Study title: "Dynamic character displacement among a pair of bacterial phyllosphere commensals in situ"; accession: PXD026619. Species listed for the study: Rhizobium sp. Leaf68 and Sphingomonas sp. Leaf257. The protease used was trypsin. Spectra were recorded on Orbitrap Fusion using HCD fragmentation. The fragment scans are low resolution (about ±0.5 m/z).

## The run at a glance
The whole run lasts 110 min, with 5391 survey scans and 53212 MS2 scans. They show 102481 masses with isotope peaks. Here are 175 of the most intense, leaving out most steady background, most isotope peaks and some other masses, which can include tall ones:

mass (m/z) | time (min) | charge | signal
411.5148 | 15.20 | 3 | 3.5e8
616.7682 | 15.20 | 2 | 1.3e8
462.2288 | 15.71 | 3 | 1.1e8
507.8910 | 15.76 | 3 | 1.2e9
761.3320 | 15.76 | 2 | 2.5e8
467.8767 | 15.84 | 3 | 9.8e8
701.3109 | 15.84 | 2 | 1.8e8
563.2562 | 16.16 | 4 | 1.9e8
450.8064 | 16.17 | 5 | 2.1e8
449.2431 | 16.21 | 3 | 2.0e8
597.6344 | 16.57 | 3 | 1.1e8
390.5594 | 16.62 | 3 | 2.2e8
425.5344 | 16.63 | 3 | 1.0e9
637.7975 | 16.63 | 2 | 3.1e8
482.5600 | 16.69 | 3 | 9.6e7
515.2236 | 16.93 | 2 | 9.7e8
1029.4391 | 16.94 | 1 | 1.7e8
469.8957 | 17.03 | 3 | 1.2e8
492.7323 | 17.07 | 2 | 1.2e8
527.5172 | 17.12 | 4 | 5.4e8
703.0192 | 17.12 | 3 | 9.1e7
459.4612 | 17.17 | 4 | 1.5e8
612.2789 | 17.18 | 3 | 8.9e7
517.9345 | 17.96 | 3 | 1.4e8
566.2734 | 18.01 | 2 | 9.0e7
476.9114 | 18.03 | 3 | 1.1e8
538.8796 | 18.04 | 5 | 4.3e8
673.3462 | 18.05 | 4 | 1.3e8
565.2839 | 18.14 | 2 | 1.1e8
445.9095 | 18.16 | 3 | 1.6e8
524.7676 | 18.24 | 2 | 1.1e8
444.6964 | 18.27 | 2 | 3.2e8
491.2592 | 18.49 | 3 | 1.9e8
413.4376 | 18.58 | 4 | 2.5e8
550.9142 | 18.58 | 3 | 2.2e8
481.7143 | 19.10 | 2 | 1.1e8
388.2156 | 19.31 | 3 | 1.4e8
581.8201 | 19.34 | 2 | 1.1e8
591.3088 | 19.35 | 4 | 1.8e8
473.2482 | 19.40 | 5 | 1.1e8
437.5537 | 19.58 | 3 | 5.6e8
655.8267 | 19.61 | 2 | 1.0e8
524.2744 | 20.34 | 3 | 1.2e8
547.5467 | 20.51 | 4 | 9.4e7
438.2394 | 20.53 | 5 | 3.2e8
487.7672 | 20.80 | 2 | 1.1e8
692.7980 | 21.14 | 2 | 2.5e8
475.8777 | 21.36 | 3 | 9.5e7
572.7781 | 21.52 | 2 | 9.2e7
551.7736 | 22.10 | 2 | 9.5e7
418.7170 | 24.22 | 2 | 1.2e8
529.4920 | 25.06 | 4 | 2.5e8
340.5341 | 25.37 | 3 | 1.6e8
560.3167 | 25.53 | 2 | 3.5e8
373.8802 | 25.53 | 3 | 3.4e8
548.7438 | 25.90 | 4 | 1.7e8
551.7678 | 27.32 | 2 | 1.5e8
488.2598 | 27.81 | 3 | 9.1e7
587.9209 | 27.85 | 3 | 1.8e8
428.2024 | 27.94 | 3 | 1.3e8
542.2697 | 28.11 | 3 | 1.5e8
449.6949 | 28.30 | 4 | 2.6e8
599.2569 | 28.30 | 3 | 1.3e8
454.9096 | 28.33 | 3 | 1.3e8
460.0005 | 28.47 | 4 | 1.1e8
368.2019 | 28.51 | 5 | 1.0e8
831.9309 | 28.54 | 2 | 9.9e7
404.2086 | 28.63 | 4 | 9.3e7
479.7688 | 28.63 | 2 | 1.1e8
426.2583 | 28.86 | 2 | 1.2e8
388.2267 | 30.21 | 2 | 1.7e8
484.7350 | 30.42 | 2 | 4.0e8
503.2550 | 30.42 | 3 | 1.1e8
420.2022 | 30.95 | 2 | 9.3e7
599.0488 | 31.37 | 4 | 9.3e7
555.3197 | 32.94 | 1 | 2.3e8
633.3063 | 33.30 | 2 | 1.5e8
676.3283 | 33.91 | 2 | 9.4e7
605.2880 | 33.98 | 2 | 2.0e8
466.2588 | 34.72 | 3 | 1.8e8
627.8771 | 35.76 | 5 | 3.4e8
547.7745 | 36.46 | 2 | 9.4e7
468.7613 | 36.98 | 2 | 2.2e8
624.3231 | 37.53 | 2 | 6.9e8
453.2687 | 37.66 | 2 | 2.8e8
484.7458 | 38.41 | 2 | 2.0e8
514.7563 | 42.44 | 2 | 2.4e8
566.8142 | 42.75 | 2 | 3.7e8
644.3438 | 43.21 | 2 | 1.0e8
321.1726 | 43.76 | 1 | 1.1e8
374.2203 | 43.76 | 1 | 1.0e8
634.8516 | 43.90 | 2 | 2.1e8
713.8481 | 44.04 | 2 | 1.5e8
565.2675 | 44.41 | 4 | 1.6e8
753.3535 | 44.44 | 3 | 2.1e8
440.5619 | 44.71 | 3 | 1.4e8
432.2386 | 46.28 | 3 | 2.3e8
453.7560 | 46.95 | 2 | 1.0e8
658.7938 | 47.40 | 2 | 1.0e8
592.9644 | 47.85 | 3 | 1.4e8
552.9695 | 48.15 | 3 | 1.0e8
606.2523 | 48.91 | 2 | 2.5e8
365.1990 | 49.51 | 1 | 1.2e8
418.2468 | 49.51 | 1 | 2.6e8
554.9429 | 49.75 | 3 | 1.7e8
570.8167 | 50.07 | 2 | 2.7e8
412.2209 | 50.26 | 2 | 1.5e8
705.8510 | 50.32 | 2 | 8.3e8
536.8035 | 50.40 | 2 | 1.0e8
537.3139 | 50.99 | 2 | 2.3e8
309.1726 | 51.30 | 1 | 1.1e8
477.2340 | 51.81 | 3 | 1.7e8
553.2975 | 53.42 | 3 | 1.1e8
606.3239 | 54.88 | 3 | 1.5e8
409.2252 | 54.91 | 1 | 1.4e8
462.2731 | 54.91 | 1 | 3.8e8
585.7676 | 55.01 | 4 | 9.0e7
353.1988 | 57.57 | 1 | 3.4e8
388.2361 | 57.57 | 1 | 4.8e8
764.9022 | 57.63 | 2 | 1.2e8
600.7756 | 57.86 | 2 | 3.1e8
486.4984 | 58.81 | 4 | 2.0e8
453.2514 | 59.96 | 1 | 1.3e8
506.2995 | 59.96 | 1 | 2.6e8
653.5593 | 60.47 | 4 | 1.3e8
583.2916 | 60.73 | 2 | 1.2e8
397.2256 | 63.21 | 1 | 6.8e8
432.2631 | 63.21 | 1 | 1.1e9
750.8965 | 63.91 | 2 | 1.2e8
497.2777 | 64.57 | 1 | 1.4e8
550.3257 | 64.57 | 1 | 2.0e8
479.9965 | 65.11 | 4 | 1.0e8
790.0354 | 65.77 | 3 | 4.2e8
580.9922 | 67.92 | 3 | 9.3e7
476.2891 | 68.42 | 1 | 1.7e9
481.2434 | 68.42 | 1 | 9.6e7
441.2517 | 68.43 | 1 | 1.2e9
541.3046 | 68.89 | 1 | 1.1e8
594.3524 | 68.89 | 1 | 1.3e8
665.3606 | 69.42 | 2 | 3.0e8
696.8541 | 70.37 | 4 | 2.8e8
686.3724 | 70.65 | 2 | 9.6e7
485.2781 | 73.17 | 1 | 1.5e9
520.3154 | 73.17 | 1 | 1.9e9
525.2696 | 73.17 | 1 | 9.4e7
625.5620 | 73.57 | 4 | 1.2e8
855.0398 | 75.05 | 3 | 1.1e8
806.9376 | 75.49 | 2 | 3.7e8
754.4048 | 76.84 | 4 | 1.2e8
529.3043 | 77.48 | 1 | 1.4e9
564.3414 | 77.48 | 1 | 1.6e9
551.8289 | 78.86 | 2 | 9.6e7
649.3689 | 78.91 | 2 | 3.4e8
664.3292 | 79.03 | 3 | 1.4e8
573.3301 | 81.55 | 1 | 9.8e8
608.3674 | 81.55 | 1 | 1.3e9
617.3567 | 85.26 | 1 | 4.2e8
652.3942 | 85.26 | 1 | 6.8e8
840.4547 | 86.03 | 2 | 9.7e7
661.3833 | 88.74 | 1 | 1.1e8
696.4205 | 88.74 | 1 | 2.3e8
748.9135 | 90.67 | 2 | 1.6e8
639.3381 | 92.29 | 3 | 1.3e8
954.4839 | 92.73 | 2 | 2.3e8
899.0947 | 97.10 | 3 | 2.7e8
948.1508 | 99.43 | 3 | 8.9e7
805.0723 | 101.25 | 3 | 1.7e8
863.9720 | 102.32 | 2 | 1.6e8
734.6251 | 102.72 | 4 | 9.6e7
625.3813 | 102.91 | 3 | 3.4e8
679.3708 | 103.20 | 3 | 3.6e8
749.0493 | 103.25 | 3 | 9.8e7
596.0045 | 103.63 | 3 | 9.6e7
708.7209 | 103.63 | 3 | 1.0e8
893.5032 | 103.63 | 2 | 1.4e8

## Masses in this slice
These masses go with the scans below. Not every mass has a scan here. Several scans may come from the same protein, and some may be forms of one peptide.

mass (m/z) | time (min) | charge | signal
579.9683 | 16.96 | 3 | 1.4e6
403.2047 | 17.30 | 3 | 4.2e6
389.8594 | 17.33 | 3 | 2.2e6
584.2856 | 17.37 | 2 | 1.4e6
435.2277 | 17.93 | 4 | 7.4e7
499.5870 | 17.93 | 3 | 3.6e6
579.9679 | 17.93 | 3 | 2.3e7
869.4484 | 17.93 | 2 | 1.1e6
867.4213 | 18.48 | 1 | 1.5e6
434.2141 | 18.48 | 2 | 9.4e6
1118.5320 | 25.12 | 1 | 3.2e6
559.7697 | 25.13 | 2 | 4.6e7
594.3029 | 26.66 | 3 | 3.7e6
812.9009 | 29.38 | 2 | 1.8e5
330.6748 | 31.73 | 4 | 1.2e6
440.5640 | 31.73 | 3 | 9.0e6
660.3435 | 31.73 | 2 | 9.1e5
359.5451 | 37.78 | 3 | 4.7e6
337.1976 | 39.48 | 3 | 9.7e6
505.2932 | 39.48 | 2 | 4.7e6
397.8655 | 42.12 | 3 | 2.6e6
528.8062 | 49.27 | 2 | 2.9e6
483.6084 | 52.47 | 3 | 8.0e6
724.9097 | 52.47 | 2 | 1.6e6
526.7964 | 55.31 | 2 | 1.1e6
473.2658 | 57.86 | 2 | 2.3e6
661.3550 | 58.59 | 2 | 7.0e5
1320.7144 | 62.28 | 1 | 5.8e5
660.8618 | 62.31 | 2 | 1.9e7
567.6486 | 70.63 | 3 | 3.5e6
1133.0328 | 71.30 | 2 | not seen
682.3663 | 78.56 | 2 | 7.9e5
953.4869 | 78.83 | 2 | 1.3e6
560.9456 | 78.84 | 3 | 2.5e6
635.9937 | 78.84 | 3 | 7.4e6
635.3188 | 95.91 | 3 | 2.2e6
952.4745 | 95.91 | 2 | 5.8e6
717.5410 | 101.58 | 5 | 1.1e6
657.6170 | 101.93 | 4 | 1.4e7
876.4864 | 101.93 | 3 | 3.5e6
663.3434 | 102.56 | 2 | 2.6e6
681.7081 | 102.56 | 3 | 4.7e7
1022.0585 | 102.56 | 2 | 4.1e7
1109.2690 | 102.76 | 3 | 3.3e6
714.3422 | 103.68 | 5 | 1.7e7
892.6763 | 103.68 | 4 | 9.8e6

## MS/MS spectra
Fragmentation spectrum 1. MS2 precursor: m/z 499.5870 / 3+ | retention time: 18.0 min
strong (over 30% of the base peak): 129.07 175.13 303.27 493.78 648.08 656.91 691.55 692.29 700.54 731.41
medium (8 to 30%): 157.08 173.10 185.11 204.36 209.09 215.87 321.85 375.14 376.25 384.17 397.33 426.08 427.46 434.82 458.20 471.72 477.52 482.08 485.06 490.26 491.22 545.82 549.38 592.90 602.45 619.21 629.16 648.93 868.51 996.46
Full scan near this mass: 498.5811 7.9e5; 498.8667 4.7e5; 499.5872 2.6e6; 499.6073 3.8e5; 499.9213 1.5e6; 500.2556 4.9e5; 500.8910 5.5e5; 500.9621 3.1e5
Candidates:
1. PSGASTGAHEAVEKR, 99%
Explained peaks: 157.08 [a2 or y1-H2O]; 175.13 [y1]; 185.11 [b2]; 303.27 [y2]; 384.17 [b9^2+]; 434.82 [y7^2+]; 493.78 [p-H2O^3+]; 549.38 [y10^2+]; 592.90 [y11^2+]; 602.45 [y5]; 629.16 [b8]; 656.91 [y13^2+]; 700.54 [y14^2+]; 731.41 [y6]; 868.51 [y7]; 996.46 [y9]

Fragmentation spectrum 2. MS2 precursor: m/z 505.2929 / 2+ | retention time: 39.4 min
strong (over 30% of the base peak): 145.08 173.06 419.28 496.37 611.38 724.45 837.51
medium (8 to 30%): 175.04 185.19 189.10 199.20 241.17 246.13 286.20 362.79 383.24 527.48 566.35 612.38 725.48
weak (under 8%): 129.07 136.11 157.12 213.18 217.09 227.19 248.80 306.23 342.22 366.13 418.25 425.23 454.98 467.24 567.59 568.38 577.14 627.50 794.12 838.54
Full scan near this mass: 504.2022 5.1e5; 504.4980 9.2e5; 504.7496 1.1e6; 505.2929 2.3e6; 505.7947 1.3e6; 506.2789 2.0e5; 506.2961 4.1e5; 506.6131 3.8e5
Candidates:
1. TAIIDIHAR, 99%
Explained peaks: 145.08 [a2]; 157.12 [y1-H2O]; 173.06 [b2]; 175.04 [y1]; 246.13 [y2]; 248.80 [y4^2+]; 286.20 [b3]; 306.23 [y5^2+]; 362.79 [y6^2+]; 366.13 [y3-NH3]; 383.24 [y3]; 418.25 [b8^2+]; 419.28 [y7^2+]; 454.98 [y8^2+]; 611.38 [y5]; 612.38 [y5 13C]; 627.50 [b6]; 724.45 [y6]; 725.48 [y6 13C]; 837.51 [y7]; 838.54 [y7 13C]

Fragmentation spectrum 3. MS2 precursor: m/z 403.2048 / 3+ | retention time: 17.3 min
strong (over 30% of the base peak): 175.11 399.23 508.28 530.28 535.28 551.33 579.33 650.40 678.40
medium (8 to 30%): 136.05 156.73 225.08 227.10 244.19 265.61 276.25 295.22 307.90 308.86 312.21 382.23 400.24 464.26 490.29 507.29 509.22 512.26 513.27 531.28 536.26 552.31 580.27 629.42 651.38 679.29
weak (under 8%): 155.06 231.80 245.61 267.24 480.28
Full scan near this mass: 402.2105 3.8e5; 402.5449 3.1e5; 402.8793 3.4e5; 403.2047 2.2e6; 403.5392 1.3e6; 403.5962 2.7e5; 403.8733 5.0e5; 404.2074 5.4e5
Candidates:
1. SRYTAVMSHR, 99%
Explained peaks: 136.05 [Imm-Y]; 156.73 [y2^2+]; 175.11 [y1]; 227.10 [b2-NH3]; 244.19 [b2]; 245.61 [b4-H2O^2+]; 295.22 [y2-NH3]; 312.21 [y2]; 382.23 [y3-NH3]; 399.23 [y3]; 400.24 [y3 13C]; 480.28 [a4]; 490.29 [b4-H2O]; 508.28 [b4]; 509.22 [b4 13C]; 512.26 [y4-H2O]; 530.28 [y4]; 531.28 [y4 13C]; 579.33 [b5]; 580.27 [b5 13C]; 629.42 [y5]; 678.40 [b6]; 679.29 [b6 13C]

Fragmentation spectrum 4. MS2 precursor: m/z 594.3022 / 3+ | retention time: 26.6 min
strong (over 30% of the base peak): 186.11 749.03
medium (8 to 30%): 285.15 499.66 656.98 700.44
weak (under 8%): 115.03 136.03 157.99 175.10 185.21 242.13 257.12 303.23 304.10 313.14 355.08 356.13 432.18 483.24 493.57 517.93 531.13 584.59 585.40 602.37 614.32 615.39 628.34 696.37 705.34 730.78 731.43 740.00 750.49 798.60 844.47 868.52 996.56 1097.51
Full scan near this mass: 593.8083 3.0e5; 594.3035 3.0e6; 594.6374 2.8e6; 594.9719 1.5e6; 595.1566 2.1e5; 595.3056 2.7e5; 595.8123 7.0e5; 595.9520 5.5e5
Against scan 1, the neutral mass is about 284.15 Da heavier. The peaks in common include scan 1's y1, y2, y5, y6, y7, y9, y13^2+ and y14^2+.
Candidates:
1. (carb)-AAVPSGASTGAHEAVEKR, 85%
2. anything else, 15%
Explained peaks: 115.03 [b1]; 175.10 [y1]; 186.11 [b2]; 257.12 [a3]; 285.15 [b3]; 303.23 [y2]; 499.66 [y15^3+]; 585.40 [y5-NH3]; 602.37 [y5]; 656.98 [y13^2+]; 700.44 [y14^2+]; 731.43 [y6]; 749.03 [y15^2+]; 798.60 [y16^2+]; 868.52 [y7]; 996.56 [y9]; 1097.51 [y10]

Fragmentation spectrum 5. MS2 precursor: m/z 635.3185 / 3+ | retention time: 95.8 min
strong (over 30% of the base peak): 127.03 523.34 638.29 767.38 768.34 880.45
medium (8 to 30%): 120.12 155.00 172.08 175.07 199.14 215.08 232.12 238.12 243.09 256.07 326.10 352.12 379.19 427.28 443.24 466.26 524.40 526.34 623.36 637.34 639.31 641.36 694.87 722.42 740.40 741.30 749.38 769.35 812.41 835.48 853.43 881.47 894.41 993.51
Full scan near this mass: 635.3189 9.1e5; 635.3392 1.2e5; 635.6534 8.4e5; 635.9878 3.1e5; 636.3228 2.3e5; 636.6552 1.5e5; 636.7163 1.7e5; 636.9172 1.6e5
Candidates:
1. GNPTVEVDVLLEDGSFGR, 99%
Explained peaks: 120.12 [Imm-F]; 155.00 [b2-NH3]; 172.08 [b2]; 175.07 [y1]; 232.12 [y2]; 352.12 [b4-H2O]; 379.19 [y3]; 466.26 [y4]; 523.34 [y5]; 524.40 [y5 13C]; 638.29 [y6]; 639.31 [y6 13C]; 749.38 [y7-H2O]; 767.38 [y7]; 768.34 [y7 13C]; 812.41 [b8]; 880.45 [y8]; 881.47 [y8 13C]; 894.41 [b9-NH3]; 993.51 [y9]

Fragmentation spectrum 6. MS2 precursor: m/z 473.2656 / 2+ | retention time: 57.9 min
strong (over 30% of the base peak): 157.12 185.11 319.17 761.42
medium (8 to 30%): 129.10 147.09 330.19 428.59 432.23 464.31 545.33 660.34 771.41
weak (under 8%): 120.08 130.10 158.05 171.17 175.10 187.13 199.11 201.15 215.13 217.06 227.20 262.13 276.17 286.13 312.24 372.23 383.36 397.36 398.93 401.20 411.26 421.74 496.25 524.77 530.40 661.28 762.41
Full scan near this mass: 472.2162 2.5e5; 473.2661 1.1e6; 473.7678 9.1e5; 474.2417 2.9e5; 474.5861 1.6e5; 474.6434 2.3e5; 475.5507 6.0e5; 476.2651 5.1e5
Candidates:
1. ALTDLIGDK, 99%
Explained peaks: 129.10 [y1-H2O]; 147.09 [y1]; 157.12 [a2]; 185.11 [b2]; 262.13 [y2]; 286.13 [b3]; 319.17 [y3]; 401.20 [b4]; 432.23 [y4]; 464.31 [p-H2O^2+]; 496.25 [b5-H2O]; 545.33 [y5]; 660.34 [y6]; 661.28 [y6 13C]; 761.42 [y7]; 762.41 [y7 13C]; 771.41 [a8]

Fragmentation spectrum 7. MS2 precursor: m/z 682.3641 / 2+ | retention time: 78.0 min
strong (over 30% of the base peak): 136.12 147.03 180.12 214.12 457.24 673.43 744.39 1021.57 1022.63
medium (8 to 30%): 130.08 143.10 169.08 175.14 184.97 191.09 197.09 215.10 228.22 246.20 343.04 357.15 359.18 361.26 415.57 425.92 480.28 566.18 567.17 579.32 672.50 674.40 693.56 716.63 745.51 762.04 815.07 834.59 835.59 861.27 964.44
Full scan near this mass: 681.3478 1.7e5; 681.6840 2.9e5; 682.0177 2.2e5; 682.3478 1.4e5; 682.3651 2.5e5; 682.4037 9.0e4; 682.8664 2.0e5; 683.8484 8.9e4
Candidates:
1. (carb)-GIEGGYANSLLVK, 90%
Explained peaks: 130.08 [y1-NH3]; 136.12 [Imm-Y]; 147.03 [y1]; 197.09 [b2-NH3]; 214.12 [b2]; 228.22 [y2-H2O]; 246.20 [y2]; 343.04 [b3]; 359.18 [y3]; 457.24 [b5]; 744.39 [y7]; 964.44 [y9]; 1021.57 [y10]

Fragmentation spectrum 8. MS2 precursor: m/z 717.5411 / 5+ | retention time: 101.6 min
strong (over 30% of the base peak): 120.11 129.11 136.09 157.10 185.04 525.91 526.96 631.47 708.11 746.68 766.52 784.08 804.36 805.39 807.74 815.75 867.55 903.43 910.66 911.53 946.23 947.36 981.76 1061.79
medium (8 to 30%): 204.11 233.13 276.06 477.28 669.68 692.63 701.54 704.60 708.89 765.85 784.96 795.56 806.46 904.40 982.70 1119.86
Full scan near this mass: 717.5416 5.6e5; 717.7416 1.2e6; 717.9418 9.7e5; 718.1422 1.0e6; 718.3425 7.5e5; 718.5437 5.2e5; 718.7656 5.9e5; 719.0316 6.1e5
Candidates:
1. AGYKPGDDVM(ox)IALDC(cam)AATEFFKDGKYNISGEGK, 99%
Explained peaks: 120.11 [Imm-F]; 129.11 [b2]; 136.09 [Imm-Y]; 204.11 [y2]; 477.28 [y5]; 525.91 [b10^2+]; 704.60 [y7]; 708.11 [y19^3+]; 746.68 [y20^3+]; 784.08 [y21^3+]; 795.56 [y14^2+]; 804.36 [b8]; 807.74 [y22^3+]; 867.55 [y8]; 903.43 [b9]; 904.40 [b9 13C]; 910.66 [y16^2+]; 946.23 [y17^2+]; 981.76 [y18^2+]; 1061.79 [y19^2+]

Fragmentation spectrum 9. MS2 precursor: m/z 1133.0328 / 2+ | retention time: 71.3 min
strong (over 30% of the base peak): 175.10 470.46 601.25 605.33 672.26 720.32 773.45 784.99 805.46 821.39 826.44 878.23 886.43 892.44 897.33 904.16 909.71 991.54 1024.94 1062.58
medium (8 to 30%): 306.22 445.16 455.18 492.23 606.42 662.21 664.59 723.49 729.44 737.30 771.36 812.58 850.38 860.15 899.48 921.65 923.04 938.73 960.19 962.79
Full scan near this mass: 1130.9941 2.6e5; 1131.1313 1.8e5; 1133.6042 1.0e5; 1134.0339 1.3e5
Candidates:
1. SGETEDATIADLAVATN(deam)C(cam)GQIK, 85%
2. anything else, 15%
Explained peaks: 445.16 [y4]; 601.25 [b6-H2O]; 605.33 [y5]; 606.42 [y5 13C]; 662.21 [a7]; 672.26 [b7-H2O]; 720.32 [y6]; 821.39 [y7]; 886.43 [b9-H2O]; 892.44 [y8]; 991.54 [y9]; 1062.58 [y10]

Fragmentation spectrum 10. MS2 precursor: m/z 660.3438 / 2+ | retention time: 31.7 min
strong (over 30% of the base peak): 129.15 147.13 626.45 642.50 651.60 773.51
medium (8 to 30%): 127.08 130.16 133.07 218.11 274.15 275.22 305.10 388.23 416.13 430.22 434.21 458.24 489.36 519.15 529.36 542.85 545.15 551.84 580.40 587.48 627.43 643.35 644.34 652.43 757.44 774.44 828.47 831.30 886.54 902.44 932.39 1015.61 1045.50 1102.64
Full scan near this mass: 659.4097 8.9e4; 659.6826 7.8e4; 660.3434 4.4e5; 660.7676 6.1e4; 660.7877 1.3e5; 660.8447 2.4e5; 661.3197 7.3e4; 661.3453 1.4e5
Candidates:
1. C(cam)GSEIFHTLKK, 99%
Explained peaks: 129.15 [y1-H2O]; 133.07 [a1]; 147.13 [y1]; 218.11 [b2]; 275.22 [y2]; 305.10 [b3]; 388.23 [y3]; 416.13 [b4-H2O]; 434.21 [b4]; 489.36 [y4]; 542.85 [y9-H2O^2+]; 551.84 [y9^2+]; 580.40 [y10^2+]; 587.48 [b10^2+]; 626.45 [y5]; 627.43 [y5 13C]; 651.60 [p-H2O^2+]; 773.51 [y6]; 774.44 [y6 13C]; 831.30 [b7]; 886.54 [y7]; 932.39 [b8]; 1015.61 [y8]; 1045.50 [b9]; 1102.64 [y9]

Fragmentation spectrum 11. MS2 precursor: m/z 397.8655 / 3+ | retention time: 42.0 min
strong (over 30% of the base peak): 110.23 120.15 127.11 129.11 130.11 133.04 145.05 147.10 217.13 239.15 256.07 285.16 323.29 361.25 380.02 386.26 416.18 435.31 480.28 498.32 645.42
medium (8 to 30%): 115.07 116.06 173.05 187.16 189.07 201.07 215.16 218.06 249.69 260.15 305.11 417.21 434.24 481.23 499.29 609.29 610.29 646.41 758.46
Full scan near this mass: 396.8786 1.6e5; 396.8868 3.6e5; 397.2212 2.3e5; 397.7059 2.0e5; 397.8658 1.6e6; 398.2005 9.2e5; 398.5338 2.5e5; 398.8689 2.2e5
Against scan 10, this peptide measures about 128.10 Da lighter. Shared peaks include that scan's b3, b4 and y1. Moved by the same mass: scan 10's y3 to 260.15 (y2 here), y4 to 361.25 (y3 here), y5 to 498.32 (y4 here), y6 to 645.42 (y5 here), y7 to 758.46 (y6 here).
Candidates:
1. C(cam)GSEIFHTLK, 99%
Explained peaks: 110.23 [Imm-H]; 120.15 [Imm-F]; 129.11 [y1-H2O]; 133.04 [a1]; 147.10 [y1]; 249.69 [y4^2+]; 260.15 [y2]; 305.11 [b3]; 323.29 [y5^2+]; 361.25 [y3]; 380.02 [y6^2+]; 416.18 [b7^2+]; 434.24 [b4]; 498.32 [y4]; 645.42 [y5]; 646.41 [y5 13C]; 758.46 [y6]

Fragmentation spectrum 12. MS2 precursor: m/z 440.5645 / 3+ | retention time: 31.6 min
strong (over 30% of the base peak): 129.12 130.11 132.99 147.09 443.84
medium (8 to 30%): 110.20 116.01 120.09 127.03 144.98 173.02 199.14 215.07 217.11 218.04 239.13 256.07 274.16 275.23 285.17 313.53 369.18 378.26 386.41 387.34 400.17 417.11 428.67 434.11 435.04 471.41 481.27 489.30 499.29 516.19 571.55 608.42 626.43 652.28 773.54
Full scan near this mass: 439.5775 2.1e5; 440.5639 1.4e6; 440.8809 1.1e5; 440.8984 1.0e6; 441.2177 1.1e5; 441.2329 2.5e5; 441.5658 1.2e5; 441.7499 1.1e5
Same neutral mass as scan 10, at another charge and at about the same time. The peaks in common include that scan's b2, b4, y1, y2, y4, y5 and y6.
Candidates:
1. C(cam)GSEIFHTLKK, 99%
Explained peaks: 110.20 [Imm-H]; 120.09 [Imm-F]; 129.12 [y1-H2O]; 132.99 [a1]; 147.09 [y1]; 218.04 [b2]; 274.16 [b5^2+]; 275.23 [y2]; 387.34 [y6^2+ or y10^3+]; 434.11 [b4]; 443.84 [y7^2+]; 489.30 [y4]; 608.42 [y5-H2O]; 626.43 [y5]; 773.54 [y6]

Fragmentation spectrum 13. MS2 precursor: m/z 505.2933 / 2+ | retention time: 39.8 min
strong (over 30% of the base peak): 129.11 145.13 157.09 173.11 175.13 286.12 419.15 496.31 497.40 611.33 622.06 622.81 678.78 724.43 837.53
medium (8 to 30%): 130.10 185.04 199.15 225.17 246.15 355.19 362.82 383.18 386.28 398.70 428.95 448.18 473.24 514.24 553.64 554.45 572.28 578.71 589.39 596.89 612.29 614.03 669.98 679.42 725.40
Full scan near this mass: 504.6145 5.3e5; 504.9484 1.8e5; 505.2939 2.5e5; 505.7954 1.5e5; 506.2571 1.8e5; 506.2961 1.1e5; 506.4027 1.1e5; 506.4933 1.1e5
Same precursor as scan 2 and at about the same time. Shared peaks include that scan's y1, y2, y3, y5, y6, y6^2+, y7 and y7^2+.
Candidates:
1. TAIIDIHAR, 99%
Explained peaks: 145.13 [a2]; 157.09 [y1-H2O]; 173.11 [b2]; 175.13 [y1]; 246.15 [y2]; 286.12 [b3]; 362.82 [y6^2+]; 383.18 [y3]; 419.15 [y7^2+]; 514.24 [b5]; 611.33 [y5]; 612.29 [y5 13C]; 724.43 [y6]; 725.40 [y6 13C]; 837.53 [y7]

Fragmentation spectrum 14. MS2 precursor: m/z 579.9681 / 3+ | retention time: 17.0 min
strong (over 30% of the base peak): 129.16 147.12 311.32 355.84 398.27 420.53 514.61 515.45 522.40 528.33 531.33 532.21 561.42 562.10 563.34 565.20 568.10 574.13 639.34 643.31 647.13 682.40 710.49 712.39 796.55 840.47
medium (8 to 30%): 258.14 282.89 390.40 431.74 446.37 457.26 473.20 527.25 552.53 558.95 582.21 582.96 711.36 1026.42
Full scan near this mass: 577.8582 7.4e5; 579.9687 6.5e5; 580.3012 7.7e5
Candidates:
1. RAAVPSGASTGAHEAVEK, 99%
Explained peaks: 129.16 [a1 or y1-H2O]; 147.12 [y1]; 258.14 [y2-H2O]; 282.89 [b6-H2O^2+]; 355.84 [b8^2+]; 390.40 [b9-H2O^2+]; 398.27 [b4]; 431.74 [b14^3+]; 446.37 [y4]; 514.61 [y10^2+]; 528.33 [y17^3+]; 531.33 [b17^3+]; 574.13 [p-H2O^3+]; 582.21 [b13^2+ or b6]; 639.34 [b7]; 647.13 [b14^2+]; 682.40 [b15^2+]; 710.49 [b8]; 711.36 [b8 13C]; 712.39 [y6]; 796.55 [b17^2+]; 840.47 [y8]; 1026.42 [b12]

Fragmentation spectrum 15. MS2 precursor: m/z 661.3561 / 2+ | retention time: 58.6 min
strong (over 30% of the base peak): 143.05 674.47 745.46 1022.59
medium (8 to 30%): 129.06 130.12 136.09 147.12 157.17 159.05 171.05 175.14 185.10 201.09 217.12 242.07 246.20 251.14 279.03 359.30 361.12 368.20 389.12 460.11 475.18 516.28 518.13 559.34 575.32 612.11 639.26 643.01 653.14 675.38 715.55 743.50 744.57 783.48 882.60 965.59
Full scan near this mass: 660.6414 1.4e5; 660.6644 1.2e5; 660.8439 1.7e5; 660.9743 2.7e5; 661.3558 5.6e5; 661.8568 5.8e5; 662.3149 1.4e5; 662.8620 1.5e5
Against scan 7, this peptide measures about 42.02 Da lighter. The peaks in common include that scan's y1, y2 and y3.
Candidates:
1. GIEGGYAN(deam)SLLVK, 98%
Explained peaks: 129.06 [y1-H2O]; 136.09 [Imm-Y]; 143.05 [a2]; 147.12 [y1]; 171.05 [b2]; 246.20 [y2]; 359.30 [y3]; 559.34 [y5]; 674.47 [y6]; 675.38 [y6 13C]; 745.46 [y7]; 965.59 [y9]; 1022.59 [y10]

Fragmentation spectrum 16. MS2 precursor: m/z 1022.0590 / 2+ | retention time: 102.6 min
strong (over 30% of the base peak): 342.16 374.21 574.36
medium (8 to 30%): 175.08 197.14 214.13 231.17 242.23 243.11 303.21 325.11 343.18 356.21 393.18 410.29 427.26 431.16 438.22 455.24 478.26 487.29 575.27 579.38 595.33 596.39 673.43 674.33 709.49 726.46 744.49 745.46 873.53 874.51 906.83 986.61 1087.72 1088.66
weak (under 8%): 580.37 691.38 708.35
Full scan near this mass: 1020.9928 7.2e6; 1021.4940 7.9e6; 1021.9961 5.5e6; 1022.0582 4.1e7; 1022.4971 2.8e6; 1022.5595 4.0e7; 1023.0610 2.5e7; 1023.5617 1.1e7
Candidates:
1. VNQIGTLTETLEAVSLAQR, 99%
Explained peaks: 175.08 [y1]; 197.14 [b2-NH3]; 214.13 [b2]; 303.21 [y2]; 325.11 [b3-NH3]; 342.16 [b3]; 356.21 [y3-H2O]; 374.21 [y3]; 427.26 [a4]; 438.22 [b4-NH3]; 455.24 [b4]; 487.29 [y4]; 574.36 [y5]; 575.27 [y5 13C]; 595.33 [b6-H2O]; 673.43 [y6]; 674.33 [y6 13C]; 708.35 [b7-H2O]; 709.49 [b7-NH3]; 726.46 [b7]; 744.49 [y7]; 745.46 [y7 13C]; 873.53 [y8]; 874.51 [y8 13C]; 986.61 [y9]; 1087.72 [y10]; 1088.66 [y10 13C]

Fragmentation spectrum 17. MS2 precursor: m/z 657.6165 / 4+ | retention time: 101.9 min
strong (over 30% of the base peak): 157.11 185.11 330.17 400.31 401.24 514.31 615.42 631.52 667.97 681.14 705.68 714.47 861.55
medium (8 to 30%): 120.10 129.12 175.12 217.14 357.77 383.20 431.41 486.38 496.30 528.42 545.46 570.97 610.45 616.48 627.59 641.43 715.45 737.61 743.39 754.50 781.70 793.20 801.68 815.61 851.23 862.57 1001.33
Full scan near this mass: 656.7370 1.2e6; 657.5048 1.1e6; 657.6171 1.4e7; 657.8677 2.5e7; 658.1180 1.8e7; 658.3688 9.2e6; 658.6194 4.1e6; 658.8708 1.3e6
Candidates:
1. ALTDLIGDKVQLVGDDLFVTNPKR, 99%
Explained peaks: 120.10 [Imm-F]; 157.11 [y1-H2O or a2]; 175.12 [y1]; 185.11 [b2]; 357.77 [y6^2+]; 383.20 [b4-H2O or y3-NH3]; 400.31 [y3]; 431.41 [y7^2+]; 496.30 [b5-H2O or y4-H2O]; 514.31 [y4 or b5]; 545.46 [y9^2+]; 615.42 [y5]; 616.48 [y5 13C]; 631.52 [y11^2+]; 667.97 [y18^3+]; 681.14 [y12^2+]; 705.68 [y19^3+]; 714.47 [y6]; 715.45 [y6 13C]; 737.61 [y13^2+]; 743.39 [y20^3+]; 781.70 [y21^3+]; 801.68 [y14^2+]; 851.23 [y15^2+]; 861.55 [y7]; 862.57 [y7 13C]; 1001.33 [y18^2+]

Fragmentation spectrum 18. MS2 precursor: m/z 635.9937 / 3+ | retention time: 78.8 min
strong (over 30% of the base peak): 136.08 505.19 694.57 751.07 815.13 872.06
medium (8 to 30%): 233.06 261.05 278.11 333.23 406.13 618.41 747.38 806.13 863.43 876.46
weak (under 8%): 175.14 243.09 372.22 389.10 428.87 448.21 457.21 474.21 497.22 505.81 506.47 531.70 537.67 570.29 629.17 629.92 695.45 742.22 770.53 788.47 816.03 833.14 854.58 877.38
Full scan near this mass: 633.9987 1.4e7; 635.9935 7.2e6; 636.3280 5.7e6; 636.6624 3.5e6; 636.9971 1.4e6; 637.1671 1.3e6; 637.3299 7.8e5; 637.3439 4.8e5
Candidates:
1. YNQLIRIEEELGDSAR, 99%
Explained peaks: 136.08 [Imm-Y]; 175.14 [y1]; 261.05 [b2-NH3]; 278.11 [b2]; 333.23 [y3]; 389.10 [b3-NH3]; 406.13 [b3]; 448.21 [y4]; 505.19 [y5]; 618.41 [y6]; 694.57 [y12^2+]; 747.38 [y7]; 751.07 [y13^2+]; 770.53 [b6-H2O]; 788.47 [b6]; 806.13 [y14-H2O^2+]; 815.13 [y14^2+]; 863.43 [y15-NH3^2+ or y15-H2O^2+]; 872.06 [y15^2+]; 876.46 [y8]; 877.38 [y8 13C]

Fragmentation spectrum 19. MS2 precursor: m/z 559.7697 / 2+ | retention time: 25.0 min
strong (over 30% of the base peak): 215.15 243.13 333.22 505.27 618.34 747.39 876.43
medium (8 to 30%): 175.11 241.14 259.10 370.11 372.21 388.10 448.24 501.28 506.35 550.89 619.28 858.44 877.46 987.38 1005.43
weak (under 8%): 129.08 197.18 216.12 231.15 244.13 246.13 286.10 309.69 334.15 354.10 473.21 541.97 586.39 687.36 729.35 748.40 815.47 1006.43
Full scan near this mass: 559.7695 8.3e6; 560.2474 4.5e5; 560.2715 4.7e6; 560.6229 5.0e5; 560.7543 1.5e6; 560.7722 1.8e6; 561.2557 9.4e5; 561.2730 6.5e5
Against scan 18, this peptide measures about 787.43 Da lighter. The peaks in common include scan 18's y1, y3, y4, y5, y6, y7 and y8.
Candidates:
1. IEEELGDSAR, 99%
Explained peaks: 175.11 [y1]; 215.15 [a2]; 243.13 [b2]; 246.13 [y2]; 309.69 [y6^2+]; 333.22 [y3]; 354.10 [b3-H2O]; 372.21 [b3]; 448.24 [y4]; 473.21 [a4]; 501.28 [b4]; 505.27 [y5]; 506.35 [y5 13C]; 550.89 [p-H2O^2+]; 586.39 [a5]; 618.34 [y6]; 619.28 [y6 13C]; 729.35 [y7-H2O]; 747.39 [y7]; 748.40 [y7 13C]; 858.44 [y8-H2O]; 876.43 [y8]; 877.46 [y8 13C]; 987.38 [y9-H2O]; 1005.43 [y9]; 1006.43 [y9 13C]

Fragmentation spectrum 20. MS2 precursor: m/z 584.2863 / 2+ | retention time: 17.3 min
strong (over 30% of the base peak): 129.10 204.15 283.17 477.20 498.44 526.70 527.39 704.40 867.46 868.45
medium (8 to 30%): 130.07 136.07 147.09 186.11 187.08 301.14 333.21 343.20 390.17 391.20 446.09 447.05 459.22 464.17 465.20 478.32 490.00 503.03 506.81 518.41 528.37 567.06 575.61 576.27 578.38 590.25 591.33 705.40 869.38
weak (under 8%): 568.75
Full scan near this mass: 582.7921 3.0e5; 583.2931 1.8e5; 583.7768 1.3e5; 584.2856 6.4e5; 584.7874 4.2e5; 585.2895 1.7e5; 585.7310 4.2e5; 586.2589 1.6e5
Compared with scan 8, this peptide measures about 2416.11 Da lighter. Recurring here: scan 8's y2, y5, y7 and y8.
Candidates:
1. DGKYNISGEGK, 99%
Explained peaks: 129.10 [y1-H2O]; 136.07 [Imm-Y]; 147.09 [y1]; 186.11 [y2-H2O]; 204.15 [y2]; 283.17 [b3-H2O]; 301.14 [b3]; 333.21 [y3]; 390.17 [y4]; 459.22 [y5-H2O]; 464.17 [b4]; 477.20 [y5]; 478.32 [y5 13C]; 498.44 [y9^2+]; 526.70 [y10^2+]; 578.38 [b5]; 590.25 [y6]; 591.33 [y6 13C]; 704.40 [y7]; 705.40 [y7 13C]; 867.46 [y8]

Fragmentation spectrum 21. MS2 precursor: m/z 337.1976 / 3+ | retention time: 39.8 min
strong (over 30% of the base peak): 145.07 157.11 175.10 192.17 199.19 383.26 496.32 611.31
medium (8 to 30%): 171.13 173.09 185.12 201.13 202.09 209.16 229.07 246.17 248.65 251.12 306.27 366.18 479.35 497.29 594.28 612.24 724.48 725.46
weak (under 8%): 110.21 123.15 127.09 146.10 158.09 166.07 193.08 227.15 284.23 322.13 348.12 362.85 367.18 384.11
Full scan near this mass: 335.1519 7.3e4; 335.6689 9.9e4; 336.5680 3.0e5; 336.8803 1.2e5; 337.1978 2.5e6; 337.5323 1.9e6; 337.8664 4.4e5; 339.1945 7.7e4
The same neutral mass as scan 2, at another charge and at about the same time. The peaks in common include scan 2's b2, y1, y2, y3, y5, y5^2+, y6 and y6^2+.
Candidates:
1. TAIIDIHAR, 99%
Explained peaks: 110.21 [Imm-H]; 145.07 [a2]; 157.11 [y1-H2O]; 173.09 [b2]; 175.10 [y1]; 192.17 [y3^2+]; 229.07 [y2-NH3]; 246.17 [y2]; 248.65 [y4^2+ or b5-H2O^2+]; 306.27 [y5^2+]; 362.85 [y6^2+]; 366.18 [y3-NH3]; 367.18 [y3-NH3 13C]; 383.26 [y3]; 384.11 [y3 13C]; 496.32 [y4]; 497.29 [y4 13C]; 594.28 [y5-NH3]; 611.31 [y5]; 612.24 [y5 13C]; 724.48 [y6]; 725.46 [y6 13C]

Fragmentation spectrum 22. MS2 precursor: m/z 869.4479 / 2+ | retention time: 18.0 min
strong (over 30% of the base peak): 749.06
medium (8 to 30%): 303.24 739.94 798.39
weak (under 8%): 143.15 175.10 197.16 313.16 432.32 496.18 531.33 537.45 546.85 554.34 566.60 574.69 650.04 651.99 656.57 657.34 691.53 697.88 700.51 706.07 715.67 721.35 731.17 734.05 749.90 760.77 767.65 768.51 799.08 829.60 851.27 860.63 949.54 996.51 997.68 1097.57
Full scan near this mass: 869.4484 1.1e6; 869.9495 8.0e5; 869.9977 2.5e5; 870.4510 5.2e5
Relative to scan 4, the neutral mass is about 43.00 Da lighter. The peaks in common include that scan's y1, y2, y9, y10, y14^2+, y15^2+ and y16^2+. Moved by the same mass: that scan's b2 to 143.15.
Candidates:
1. AAVPSGASTGAHEAVEKR, 99%
Explained peaks: 143.15 [b2]; 175.10 [y1]; 303.24 [y2]; 432.32 [y3]; 531.33 [y4]; 554.34 [b7]; 700.51 [y14^2+]; 739.94 [y15-H2O^2+]; 749.06 [y15^2+]; 798.39 [y16^2+]; 860.63 [p-H2O^2+]; 996.51 [y9]; 1097.57 [y10]

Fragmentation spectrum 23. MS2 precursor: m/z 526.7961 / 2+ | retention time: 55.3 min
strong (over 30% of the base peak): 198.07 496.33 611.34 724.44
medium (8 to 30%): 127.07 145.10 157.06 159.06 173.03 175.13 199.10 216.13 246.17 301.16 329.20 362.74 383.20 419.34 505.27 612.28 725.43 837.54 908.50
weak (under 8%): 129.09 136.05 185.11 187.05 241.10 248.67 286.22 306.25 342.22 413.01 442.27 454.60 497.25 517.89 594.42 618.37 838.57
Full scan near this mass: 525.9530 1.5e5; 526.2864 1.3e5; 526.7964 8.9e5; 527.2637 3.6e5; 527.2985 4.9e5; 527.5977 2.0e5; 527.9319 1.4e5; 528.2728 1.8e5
Compared with scan 13, this peptide measures about 43.01 Da heavier. The peaks in common include that scan's y1, y2, y3, y5, y6, y6^2+, y7 and y7^2+. Shifted by that mass: scan 13's b2 to 216.13, b3 to 329.20.
Candidates:
1. (carb)-TAIIDIHAR, 90%
Explained peaks: 145.10 [b1]; 157.06 [y1-H2O]; 175.13 [y1]; 198.07 [b2-H2O]; 216.13 [b2]; 246.17 [y2]; 248.67 [y4^2+]; 301.16 [a3]; 306.25 [y5^2+]; 329.20 [b3]; 362.74 [y6^2+]; 383.20 [y3]; 419.34 [y7^2+]; 442.27 [b4]; 496.33 [y4]; 497.25 [y4 13C]; 517.89 [p-H2O^2+]; 594.42 [y5-NH3]; 611.34 [y5]; 612.28 [y5 13C]; 724.44 [y6]; 725.43 [y6 13C]; 837.54 [y7]; 838.57 [y7 13C]; 908.50 [y8]

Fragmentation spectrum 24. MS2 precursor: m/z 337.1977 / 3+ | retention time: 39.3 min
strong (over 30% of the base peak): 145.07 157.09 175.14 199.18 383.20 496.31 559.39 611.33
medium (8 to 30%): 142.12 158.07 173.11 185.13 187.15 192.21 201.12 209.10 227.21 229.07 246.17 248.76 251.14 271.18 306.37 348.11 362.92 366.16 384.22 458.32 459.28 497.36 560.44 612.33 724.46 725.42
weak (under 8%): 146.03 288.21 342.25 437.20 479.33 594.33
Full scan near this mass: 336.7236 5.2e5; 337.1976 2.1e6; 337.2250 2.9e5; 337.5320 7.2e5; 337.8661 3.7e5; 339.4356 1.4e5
The same neutral mass as scan 2, in a different charge state and at about the same time. Shared peaks include that scan's b2, y1, y2, y3, y5, y5^2+, y6 and y6^2+.
Candidates:
1. TAIIDIHAR, 99%
Explained peaks: 145.07 [a2]; 157.09 [y1-H2O]; 173.11 [b2]; 175.14 [y1]; 192.21 [y3^2+]; 246.17 [y2]; 248.76 [y4^2+ or b5-H2O^2+]; 306.37 [y5^2+]; 362.92 [y6^2+]; 366.16 [y3-NH3]; 383.20 [y3]; 384.22 [y3 13C]; 479.33 [y4-NH3]; 496.31 [y4]; 497.36 [y4 13C]; 594.33 [y5-NH3]; 611.33 [y5]; 612.33 [y5 13C]; 724.46 [y6]; 725.42 [y6 13C]

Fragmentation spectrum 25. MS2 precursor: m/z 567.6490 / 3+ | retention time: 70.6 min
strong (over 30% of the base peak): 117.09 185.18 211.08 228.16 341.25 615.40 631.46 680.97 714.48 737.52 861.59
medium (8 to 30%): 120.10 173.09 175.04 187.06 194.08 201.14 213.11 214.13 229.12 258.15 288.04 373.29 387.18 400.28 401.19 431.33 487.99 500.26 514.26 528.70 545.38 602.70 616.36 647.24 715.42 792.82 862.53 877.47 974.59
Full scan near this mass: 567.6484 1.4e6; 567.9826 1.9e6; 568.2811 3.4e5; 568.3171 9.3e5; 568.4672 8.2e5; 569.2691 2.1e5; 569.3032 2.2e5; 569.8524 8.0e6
Compared with scan 17, the neutral mass is about 926.51 Da lighter. Shared peaks include scan 17's y5, y6, y7, y7^2+, y9^2+, y11^2+, y12^2+ and y13^2+.
Candidates:
1. VQLVGDDLFVTNPKR, 99%
Explained peaks: 120.10 [Imm-F]; 175.04 [y1]; 211.08 [b2-NH3]; 228.16 [b2]; 288.04 [y7^3+]; 341.25 [b3]; 400.28 [y3]; 431.33 [y7^2+]; 487.99 [y8^2+]; 514.26 [y4]; 545.38 [y9^2+]; 602.70 [y10^2+]; 615.40 [y5]; 616.36 [y5 13C]; 631.46 [y11^2+]; 680.97 [y12^2+]; 714.48 [y6]; 715.42 [y6 13C]; 737.52 [y13^2+]; 861.59 [y7]; 862.53 [y7 13C]; 974.59 [y8]

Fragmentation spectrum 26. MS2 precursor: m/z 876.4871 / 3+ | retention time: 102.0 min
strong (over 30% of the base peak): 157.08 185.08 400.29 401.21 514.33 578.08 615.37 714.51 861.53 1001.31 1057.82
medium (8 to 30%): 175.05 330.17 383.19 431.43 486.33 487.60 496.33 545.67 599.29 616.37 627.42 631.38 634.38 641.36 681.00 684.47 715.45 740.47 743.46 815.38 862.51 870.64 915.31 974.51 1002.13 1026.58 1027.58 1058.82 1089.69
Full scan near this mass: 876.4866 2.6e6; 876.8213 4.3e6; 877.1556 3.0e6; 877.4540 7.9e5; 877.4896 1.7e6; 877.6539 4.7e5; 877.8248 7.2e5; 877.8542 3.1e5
The same neutral mass as scan 17, in a different charge state and at about the same time. Recurring here: that scan's y3, y5, y6, y7, y7^2+, y11^2+, y12^2+ and y18^2+.
Candidates:
1. ALTDLIGDKVQLVGDDLFVTNPKR, 99%
Explained peaks: 157.08 [y1-H2O or a2]; 175.05 [y1]; 185.08 [b2]; 383.19 [b4-H2O or y3-NH3]; 400.29 [y3]; 401.21 [b4]; 431.43 [y7^2+]; 496.33 [b5-H2O or y4-H2O]; 514.33 [y4 or b5]; 578.08 [b11^2+]; 615.37 [y5]; 616.37 [y5 13C]; 627.42 [b6]; 631.38 [y11^2+]; 634.38 [b12^2+]; 681.00 [y12^2+]; 714.51 [y6]; 715.45 [y6 13C]; 815.38 [y22^3+]; 861.53 [y7]; 862.51 [y7 13C]; 870.64 [p-H2O^3+]; 915.31 [y16^2+]; 974.51 [y8]; 1001.31 [y18^2+]; 1026.58 [b10]; 1057.82 [y19^2+ or b20^2+]; 1089.69 [y9]

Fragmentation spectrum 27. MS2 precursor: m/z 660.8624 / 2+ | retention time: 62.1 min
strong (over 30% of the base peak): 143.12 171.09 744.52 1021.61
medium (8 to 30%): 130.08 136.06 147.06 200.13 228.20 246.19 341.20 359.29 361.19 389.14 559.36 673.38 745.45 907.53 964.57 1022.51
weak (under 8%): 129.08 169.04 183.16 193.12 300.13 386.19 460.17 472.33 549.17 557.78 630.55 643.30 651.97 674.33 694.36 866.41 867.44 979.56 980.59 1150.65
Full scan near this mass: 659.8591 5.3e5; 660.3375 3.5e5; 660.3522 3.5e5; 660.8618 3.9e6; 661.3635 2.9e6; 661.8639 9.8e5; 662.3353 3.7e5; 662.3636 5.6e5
Against scan 15, the neutral mass is about 0.99 Da lighter. Recurring here: scan 15's b2, y1, y2, y3 and y5.
Candidates:
1. GIEGGYANSLLVK, 99%
Explained peaks: 129.08 [y1-H2O]; 130.08 [y1-NH3]; 136.06 [Imm-Y]; 143.12 [a2]; 147.06 [y1]; 171.09 [b2]; 228.20 [y2-H2O]; 246.19 [y2]; 300.13 [b3]; 341.20 [y3-H2O]; 359.29 [y3]; 386.19 [a5]; 472.33 [y4]; 559.36 [y5]; 651.97 [p-H2O^2+]; 673.38 [y6]; 674.33 [y6 13C]; 744.52 [y7]; 745.45 [y7 13C]; 907.53 [y8]; 964.57 [y9]; 1021.61 [y10]; 1022.51 [y10 13C]; 1150.65 [y11]

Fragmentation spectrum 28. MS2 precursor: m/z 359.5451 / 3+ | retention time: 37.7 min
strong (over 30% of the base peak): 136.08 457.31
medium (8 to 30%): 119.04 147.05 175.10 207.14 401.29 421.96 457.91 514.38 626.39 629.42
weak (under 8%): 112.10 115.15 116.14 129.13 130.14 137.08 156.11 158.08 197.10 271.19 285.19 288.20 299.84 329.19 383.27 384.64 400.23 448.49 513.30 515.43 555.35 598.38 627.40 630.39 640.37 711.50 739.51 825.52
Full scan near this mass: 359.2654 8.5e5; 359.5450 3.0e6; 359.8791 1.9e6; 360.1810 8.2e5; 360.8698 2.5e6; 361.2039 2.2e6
Candidates:
1. YAGRDILIR, 99%
Explained peaks: 136.08 [Imm-Y]; 147.05 [b3^2+]; 158.08 [y1-NH3]; 175.10 [y1]; 207.14 [a2]; 271.19 [y2-NH3]; 288.20 [y2]; 383.27 [y3-H2O]; 401.29 [y3]; 421.96 [y7^2+]; 457.31 [y8^2+]; 514.38 [y4]; 515.43 [y4 13C]; 629.42 [y5]; 630.39 [y5 13C]; 825.52 [y7-NH3]

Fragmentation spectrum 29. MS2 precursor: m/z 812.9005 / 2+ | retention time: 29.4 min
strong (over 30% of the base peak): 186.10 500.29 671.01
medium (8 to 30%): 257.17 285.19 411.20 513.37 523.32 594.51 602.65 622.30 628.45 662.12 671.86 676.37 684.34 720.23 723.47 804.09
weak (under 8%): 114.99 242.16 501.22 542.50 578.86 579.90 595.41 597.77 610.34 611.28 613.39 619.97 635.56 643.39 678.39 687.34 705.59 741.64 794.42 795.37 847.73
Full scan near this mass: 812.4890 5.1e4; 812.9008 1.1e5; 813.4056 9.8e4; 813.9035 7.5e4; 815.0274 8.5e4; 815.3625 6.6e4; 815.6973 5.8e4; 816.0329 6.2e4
Candidates:
1. (carb)-AAVPSGASTGAHEAVEK, 35%
2. anything else, 65%
Explained peaks: 114.99 [b1]; 186.10 [b2]; 257.17 [a3]; 285.19 [b3]; 578.86 [y12^2+]; 622.30 [y13^2+]; 662.12 [y14-H2O^2+]; 671.01 [y14^2+]; 684.34 [b8]; 720.23 [y15^2+]; 804.09 [p-H2O^2+]

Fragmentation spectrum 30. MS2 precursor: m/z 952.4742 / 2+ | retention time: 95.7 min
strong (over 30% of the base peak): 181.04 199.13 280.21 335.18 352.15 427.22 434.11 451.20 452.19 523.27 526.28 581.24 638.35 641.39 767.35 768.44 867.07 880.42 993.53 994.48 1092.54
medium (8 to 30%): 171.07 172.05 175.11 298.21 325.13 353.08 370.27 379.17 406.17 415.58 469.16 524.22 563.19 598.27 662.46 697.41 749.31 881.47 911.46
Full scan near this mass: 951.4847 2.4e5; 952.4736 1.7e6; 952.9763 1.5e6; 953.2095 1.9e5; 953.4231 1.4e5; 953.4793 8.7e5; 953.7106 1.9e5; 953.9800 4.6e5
Same neutral mass as scan 5, in a different charge state and at about the same time. The peaks in common include scan 5's b2, y1, y3, y5, y6, y7, y8 and y9.
Candidates:
1. GNPTVEVDVLLEDGSFGR, 99%
Explained peaks: 172.05 [b2]; 175.11 [y1]; 352.15 [b4-H2O]; 370.27 [b4]; 379.17 [y3]; 451.20 [b5-H2O]; 469.16 [b5]; 523.27 [y5]; 524.22 [y5 13C]; 581.24 [b6-NH3]; 598.27 [b6]; 638.35 [y6]; 697.41 [b7]; 749.31 [y7-H2O]; 767.35 [y7]; 768.44 [y7 13C]; 867.07 [y16^2+]; 880.42 [y8]; 881.47 [y8 13C]; 911.46 [b9]; 993.53 [y9]; 994.48 [y9 13C]; 1092.54 [y10]

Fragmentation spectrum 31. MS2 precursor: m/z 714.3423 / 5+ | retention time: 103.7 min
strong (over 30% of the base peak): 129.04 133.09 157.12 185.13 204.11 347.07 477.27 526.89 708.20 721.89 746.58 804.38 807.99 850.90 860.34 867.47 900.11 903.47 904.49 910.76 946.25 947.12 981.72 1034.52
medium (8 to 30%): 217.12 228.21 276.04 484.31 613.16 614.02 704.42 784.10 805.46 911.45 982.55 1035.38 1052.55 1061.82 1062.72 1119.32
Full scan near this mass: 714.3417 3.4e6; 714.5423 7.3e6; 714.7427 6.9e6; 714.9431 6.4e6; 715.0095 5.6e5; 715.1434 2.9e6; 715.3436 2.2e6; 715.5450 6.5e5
Against scan 8, the neutral mass is about 15.99 Da lighter. Shared peaks include scan 8's y16^2+, y17^2+, y18^2+, y19^2+, y19^3+, y20^3+, y21^3+ and y22^3+.
Candidates:
1. AGYKPGDDVMIALDC(cam)AATEFFKDGKYNISGEGK, 99%
Explained peaks: 129.04 [b2]; 204.11 [y2]; 477.27 [y5]; 526.89 [y10^2+]; 704.42 [y7]; 708.20 [y19^3+]; 721.89 [y13^2+]; 746.58 [y20^3+]; 784.10 [y21^3+]; 804.38 [b8]; 805.46 [b8 13C]; 807.99 [y22^3+]; 867.47 [y8]; 903.47 [b9]; 904.49 [b9 13C]; 910.76 [y16^2+]; 946.25 [y17^2+]; 981.72 [y18^2+]; 1034.52 [b10]; 1035.38 [b10 13C]; 1052.55 [y10]; 1061.82 [y19^2+]; 1119.32 [y20^2+]

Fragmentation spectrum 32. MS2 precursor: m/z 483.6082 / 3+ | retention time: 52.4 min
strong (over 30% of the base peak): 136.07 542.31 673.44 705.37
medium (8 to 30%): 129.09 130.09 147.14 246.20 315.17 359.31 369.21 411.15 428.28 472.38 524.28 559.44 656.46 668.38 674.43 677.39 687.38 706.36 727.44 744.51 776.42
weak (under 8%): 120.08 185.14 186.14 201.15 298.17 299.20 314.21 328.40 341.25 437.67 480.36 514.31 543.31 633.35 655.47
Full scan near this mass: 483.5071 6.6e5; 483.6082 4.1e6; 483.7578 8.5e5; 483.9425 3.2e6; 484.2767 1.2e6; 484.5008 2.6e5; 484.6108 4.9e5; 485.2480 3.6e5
Relative to scan 27, the neutral mass is about 128.09 Da heavier. Shared peaks include scan 27's y1, y2, y3, y4, y5, y6 and y7. Moved by the same mass: that scan's b2 to 299.20 (b3 here), b3 to 428.28 (b4 here).
Candidates:
1. KGIEGGYANSLLVK, 99%
Explained peaks: 129.09 [y1-H2O]; 136.07 [Imm-Y]; 147.14 [y1]; 246.20 [y2]; 299.20 [b3]; 341.25 [y3-H2O]; 359.31 [y3]; 411.15 [b4-NH3]; 428.28 [b4]; 472.38 [y4]; 480.36 [b10-H2O^2+]; 514.31 [a6]; 524.28 [b6-H2O]; 542.31 [b6]; 543.31 [b6 13C]; 559.44 [y5]; 655.47 [y6-H2O]; 656.46 [y6-NH3]; 673.44 [y6]; 674.43 [y6 13C]; 687.38 [b7-H2O]; 705.37 [b7]; 706.36 [b7 13C]; 727.44 [y7-NH3]; 744.51 [y7]; 776.42 [b8]

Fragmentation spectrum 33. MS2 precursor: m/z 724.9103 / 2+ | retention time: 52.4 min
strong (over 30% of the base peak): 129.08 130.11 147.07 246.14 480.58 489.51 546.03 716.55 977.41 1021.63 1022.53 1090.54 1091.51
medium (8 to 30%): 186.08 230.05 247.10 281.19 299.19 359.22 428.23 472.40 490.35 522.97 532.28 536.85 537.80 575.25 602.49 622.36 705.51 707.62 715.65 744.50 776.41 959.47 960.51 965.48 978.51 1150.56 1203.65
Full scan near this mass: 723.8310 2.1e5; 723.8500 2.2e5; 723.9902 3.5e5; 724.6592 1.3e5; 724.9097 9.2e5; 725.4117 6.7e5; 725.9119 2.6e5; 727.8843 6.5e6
Same neutral mass as scan 32, in a different charge state and at about the same time. Shared peaks include scan 32's b3, b4, b8, y1, y2, y3, y4 and y7.
Candidates:
1. KGIEGGYANSLLVK, 99%
Explained peaks: 129.08 [y1-H2O]; 147.07 [y1]; 186.08 [b2]; 246.14 [y2]; 281.19 [b3-H2O]; 299.19 [b3]; 359.22 [y3]; 428.23 [b4]; 472.40 [y4]; 489.51 [b10^2+]; 546.03 [b11^2+]; 602.49 [b12^2+]; 744.50 [y7]; 776.41 [b8]; 959.47 [b10-H2O]; 960.51 [b10-NH3]; 977.41 [b10]; 978.51 [b10 13C]; 1021.63 [y10]; 1022.53 [y10 13C]; 1090.54 [b11]; 1150.56 [y11]; 1203.65 [b12]

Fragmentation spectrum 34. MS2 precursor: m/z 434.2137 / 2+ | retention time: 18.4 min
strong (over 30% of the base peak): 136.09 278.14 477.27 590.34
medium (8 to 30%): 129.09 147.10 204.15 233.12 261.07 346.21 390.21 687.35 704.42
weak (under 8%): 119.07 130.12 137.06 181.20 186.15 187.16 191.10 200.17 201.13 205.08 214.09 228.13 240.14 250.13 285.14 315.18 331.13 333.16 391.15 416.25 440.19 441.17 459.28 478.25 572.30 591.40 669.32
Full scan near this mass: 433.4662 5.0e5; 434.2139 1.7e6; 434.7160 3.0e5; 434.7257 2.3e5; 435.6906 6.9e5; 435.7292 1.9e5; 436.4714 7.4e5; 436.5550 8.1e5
Relative to scan 20, this peptide measures about 300.15 Da lighter. Recurring here: that scan's y1, y2, y3, y4, y5, y6 and y7. Moved by the same mass: scan 20's b5 to 278.14 (b2 here).
Candidates:
1. YNISGEGK, 99%
Explained peaks: 129.09 [y1-H2O]; 147.10 [y1]; 186.15 [y2-H2O]; 204.15 [y2]; 250.13 [a2]; 261.07 [b2-NH3]; 278.14 [b2]; 315.18 [y3-H2O]; 333.16 [y3]; 390.21 [y4]; 459.28 [y5-H2O]; 477.27 [y5]; 478.25 [b4]; 572.30 [y6-H2O]; 590.34 [y6]; 591.40 [y6 13C]; 687.35 [y7-NH3]; 704.42 [y7]

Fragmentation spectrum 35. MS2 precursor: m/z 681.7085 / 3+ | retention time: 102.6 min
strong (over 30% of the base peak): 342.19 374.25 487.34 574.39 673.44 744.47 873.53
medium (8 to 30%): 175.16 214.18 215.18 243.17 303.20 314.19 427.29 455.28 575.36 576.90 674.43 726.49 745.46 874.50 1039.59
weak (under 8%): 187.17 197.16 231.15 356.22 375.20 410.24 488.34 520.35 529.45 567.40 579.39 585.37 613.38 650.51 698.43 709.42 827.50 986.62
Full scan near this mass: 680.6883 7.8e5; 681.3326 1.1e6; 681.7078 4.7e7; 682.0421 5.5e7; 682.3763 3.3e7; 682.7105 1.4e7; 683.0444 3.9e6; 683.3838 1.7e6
The same neutral mass as scan 16, at another charge and at about the same time. Recurring here: that scan's y2, y3, y4, y5, y6, y7, y8 and y9.
Candidates:
1. VNQIGTLTETLEAVSLAQR, 99%
Explained peaks: 175.16 [y1]; 197.16 [b2-NH3]; 214.18 [b2]; 303.20 [y2]; 314.19 [a3]; 342.19 [b3]; 356.22 [y3-H2O]; 374.25 [y3]; 375.20 [y3 13C]; 427.29 [a4]; 455.28 [b4]; 487.34 [y4]; 488.34 [y4 13C]; 520.35 [b10-H2O^2+]; 529.45 [b10^2+]; 574.39 [y5]; 575.36 [y5 13C]; 576.90 [b11-H2O^2+]; 585.37 [a6]; 613.38 [b6]; 673.44 [y6]; 674.43 [y6 13C]; 698.43 [a7]; 709.42 [b7-NH3]; 726.49 [b7 or y7-H2O]; 744.47 [y7]; 745.46 [y7 13C]; 827.50 [b8]; 873.53 [y8]; 874.50 [y8 13C]; 986.62 [y9]; 1039.59 [b10-H2O]

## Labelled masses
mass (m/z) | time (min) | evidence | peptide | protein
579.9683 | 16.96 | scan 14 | RAAVPSGASTGAHEAVEK | eno
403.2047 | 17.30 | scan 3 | SRYTAVMSHR | eno
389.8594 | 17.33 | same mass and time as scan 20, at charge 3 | DGKYNISGEGK | eno
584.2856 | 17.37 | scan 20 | DGKYNISGEGK | eno
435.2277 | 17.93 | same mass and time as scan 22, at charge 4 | AAVPSGASTGAHEAVEKR | eno
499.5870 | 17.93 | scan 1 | PSGASTGAHEAVEKR | eno
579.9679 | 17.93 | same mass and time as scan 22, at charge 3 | AAVPSGASTGAHEAVEKR | eno
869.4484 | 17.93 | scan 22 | AAVPSGASTGAHEAVEKR | eno
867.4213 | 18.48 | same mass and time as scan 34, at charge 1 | YNISGEGK | eno
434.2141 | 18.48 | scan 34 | YNISGEGK | eno
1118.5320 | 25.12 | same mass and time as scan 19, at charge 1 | IEEELGDSAR | eno
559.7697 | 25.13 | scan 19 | IEEELGDSAR | eno
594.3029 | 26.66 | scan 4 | (carb)-AAVPSGASTGAHEAVEKR | eno
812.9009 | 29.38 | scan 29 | (carb)-AAVPSGASTGAHEAVEK (only a guess) | eno, if the peptide is right
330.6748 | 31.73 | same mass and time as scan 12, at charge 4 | C(cam)GSEIFHTLKK | eno
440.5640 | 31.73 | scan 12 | C(cam)GSEIFHTLKK | eno
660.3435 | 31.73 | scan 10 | C(cam)GSEIFHTLKK | eno
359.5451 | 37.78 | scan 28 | YAGRDILIR | eno
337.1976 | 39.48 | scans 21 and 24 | TAIIDIHAR | eno
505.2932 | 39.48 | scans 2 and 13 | TAIIDIHAR | eno
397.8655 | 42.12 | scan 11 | C(cam)GSEIFHTLK | eno
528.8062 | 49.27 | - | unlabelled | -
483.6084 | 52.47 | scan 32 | KGIEGGYANSLLVK | eno
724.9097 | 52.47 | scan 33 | KGIEGGYANSLLVK | eno
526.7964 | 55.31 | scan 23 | (carb)-TAIIDIHAR | eno
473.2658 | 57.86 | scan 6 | ALTDLIGDK | eno
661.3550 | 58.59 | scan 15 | GIEGGYAN(deam)SLLVK | eno
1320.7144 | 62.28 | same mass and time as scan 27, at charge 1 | GIEGGYANSLLVK | eno
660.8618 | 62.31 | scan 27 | GIEGGYANSLLVK | eno
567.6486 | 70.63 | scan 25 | VQLVGDDLFVTNPKR | eno
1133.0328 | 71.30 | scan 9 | SGETEDATIADLAVATN(deam)C(cam)GQIK | eno
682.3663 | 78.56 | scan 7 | (carb)-GIEGGYANSLLVK | eno
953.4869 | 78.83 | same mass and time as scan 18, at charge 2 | YNQLIRIEEELGDSAR | eno
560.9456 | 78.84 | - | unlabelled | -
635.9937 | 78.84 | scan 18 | YNQLIRIEEELGDSAR | eno
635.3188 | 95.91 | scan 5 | GNPTVEVDVLLEDGSFGR | eno
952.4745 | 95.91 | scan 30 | GNPTVEVDVLLEDGSFGR | eno
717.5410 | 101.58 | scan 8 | AGYKPGDDVM(ox)IALDC(cam)AATEFFKDGKYNISGEGK | eno
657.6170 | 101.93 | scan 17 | ALTDLIGDKVQLVGDDLFVTNPKR | eno
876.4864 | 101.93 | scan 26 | ALTDLIGDKVQLVGDDLFVTNPKR | eno
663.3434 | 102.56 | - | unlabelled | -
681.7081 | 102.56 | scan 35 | VNQIGTLTETLEAVSLAQR | eno
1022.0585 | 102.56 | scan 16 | VNQIGTLTETLEAVSLAQR | eno
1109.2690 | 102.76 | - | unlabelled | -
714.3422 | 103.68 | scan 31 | AGYKPGDDVMIALDC(cam)AATEFFKDGKYNISGEGK | eno
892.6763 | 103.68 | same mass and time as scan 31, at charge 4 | AGYKPGDDVMIALDC(cam)AATEFFKDGKYNISGEGK | eno

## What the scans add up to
- Scans 1, 2, 3, 4, 5, 6, 7, 8, 9, 10, 11, 12, 13, 14, 15, 16, 17, 18, 19, 20, 21, 22, 23, 24, 25, 26, 27, 28, 30, 31, 32, 33, 34 and 35: 21 peptides of Enolase (eno, A0A147HUF2, Sphingomonas sanguinis). These scans cover residues 2-10, 17-52, 181-191, 229-261, 298-321, 324-388 and 401-425 of its 426 residues. Scan 29 may belong here too.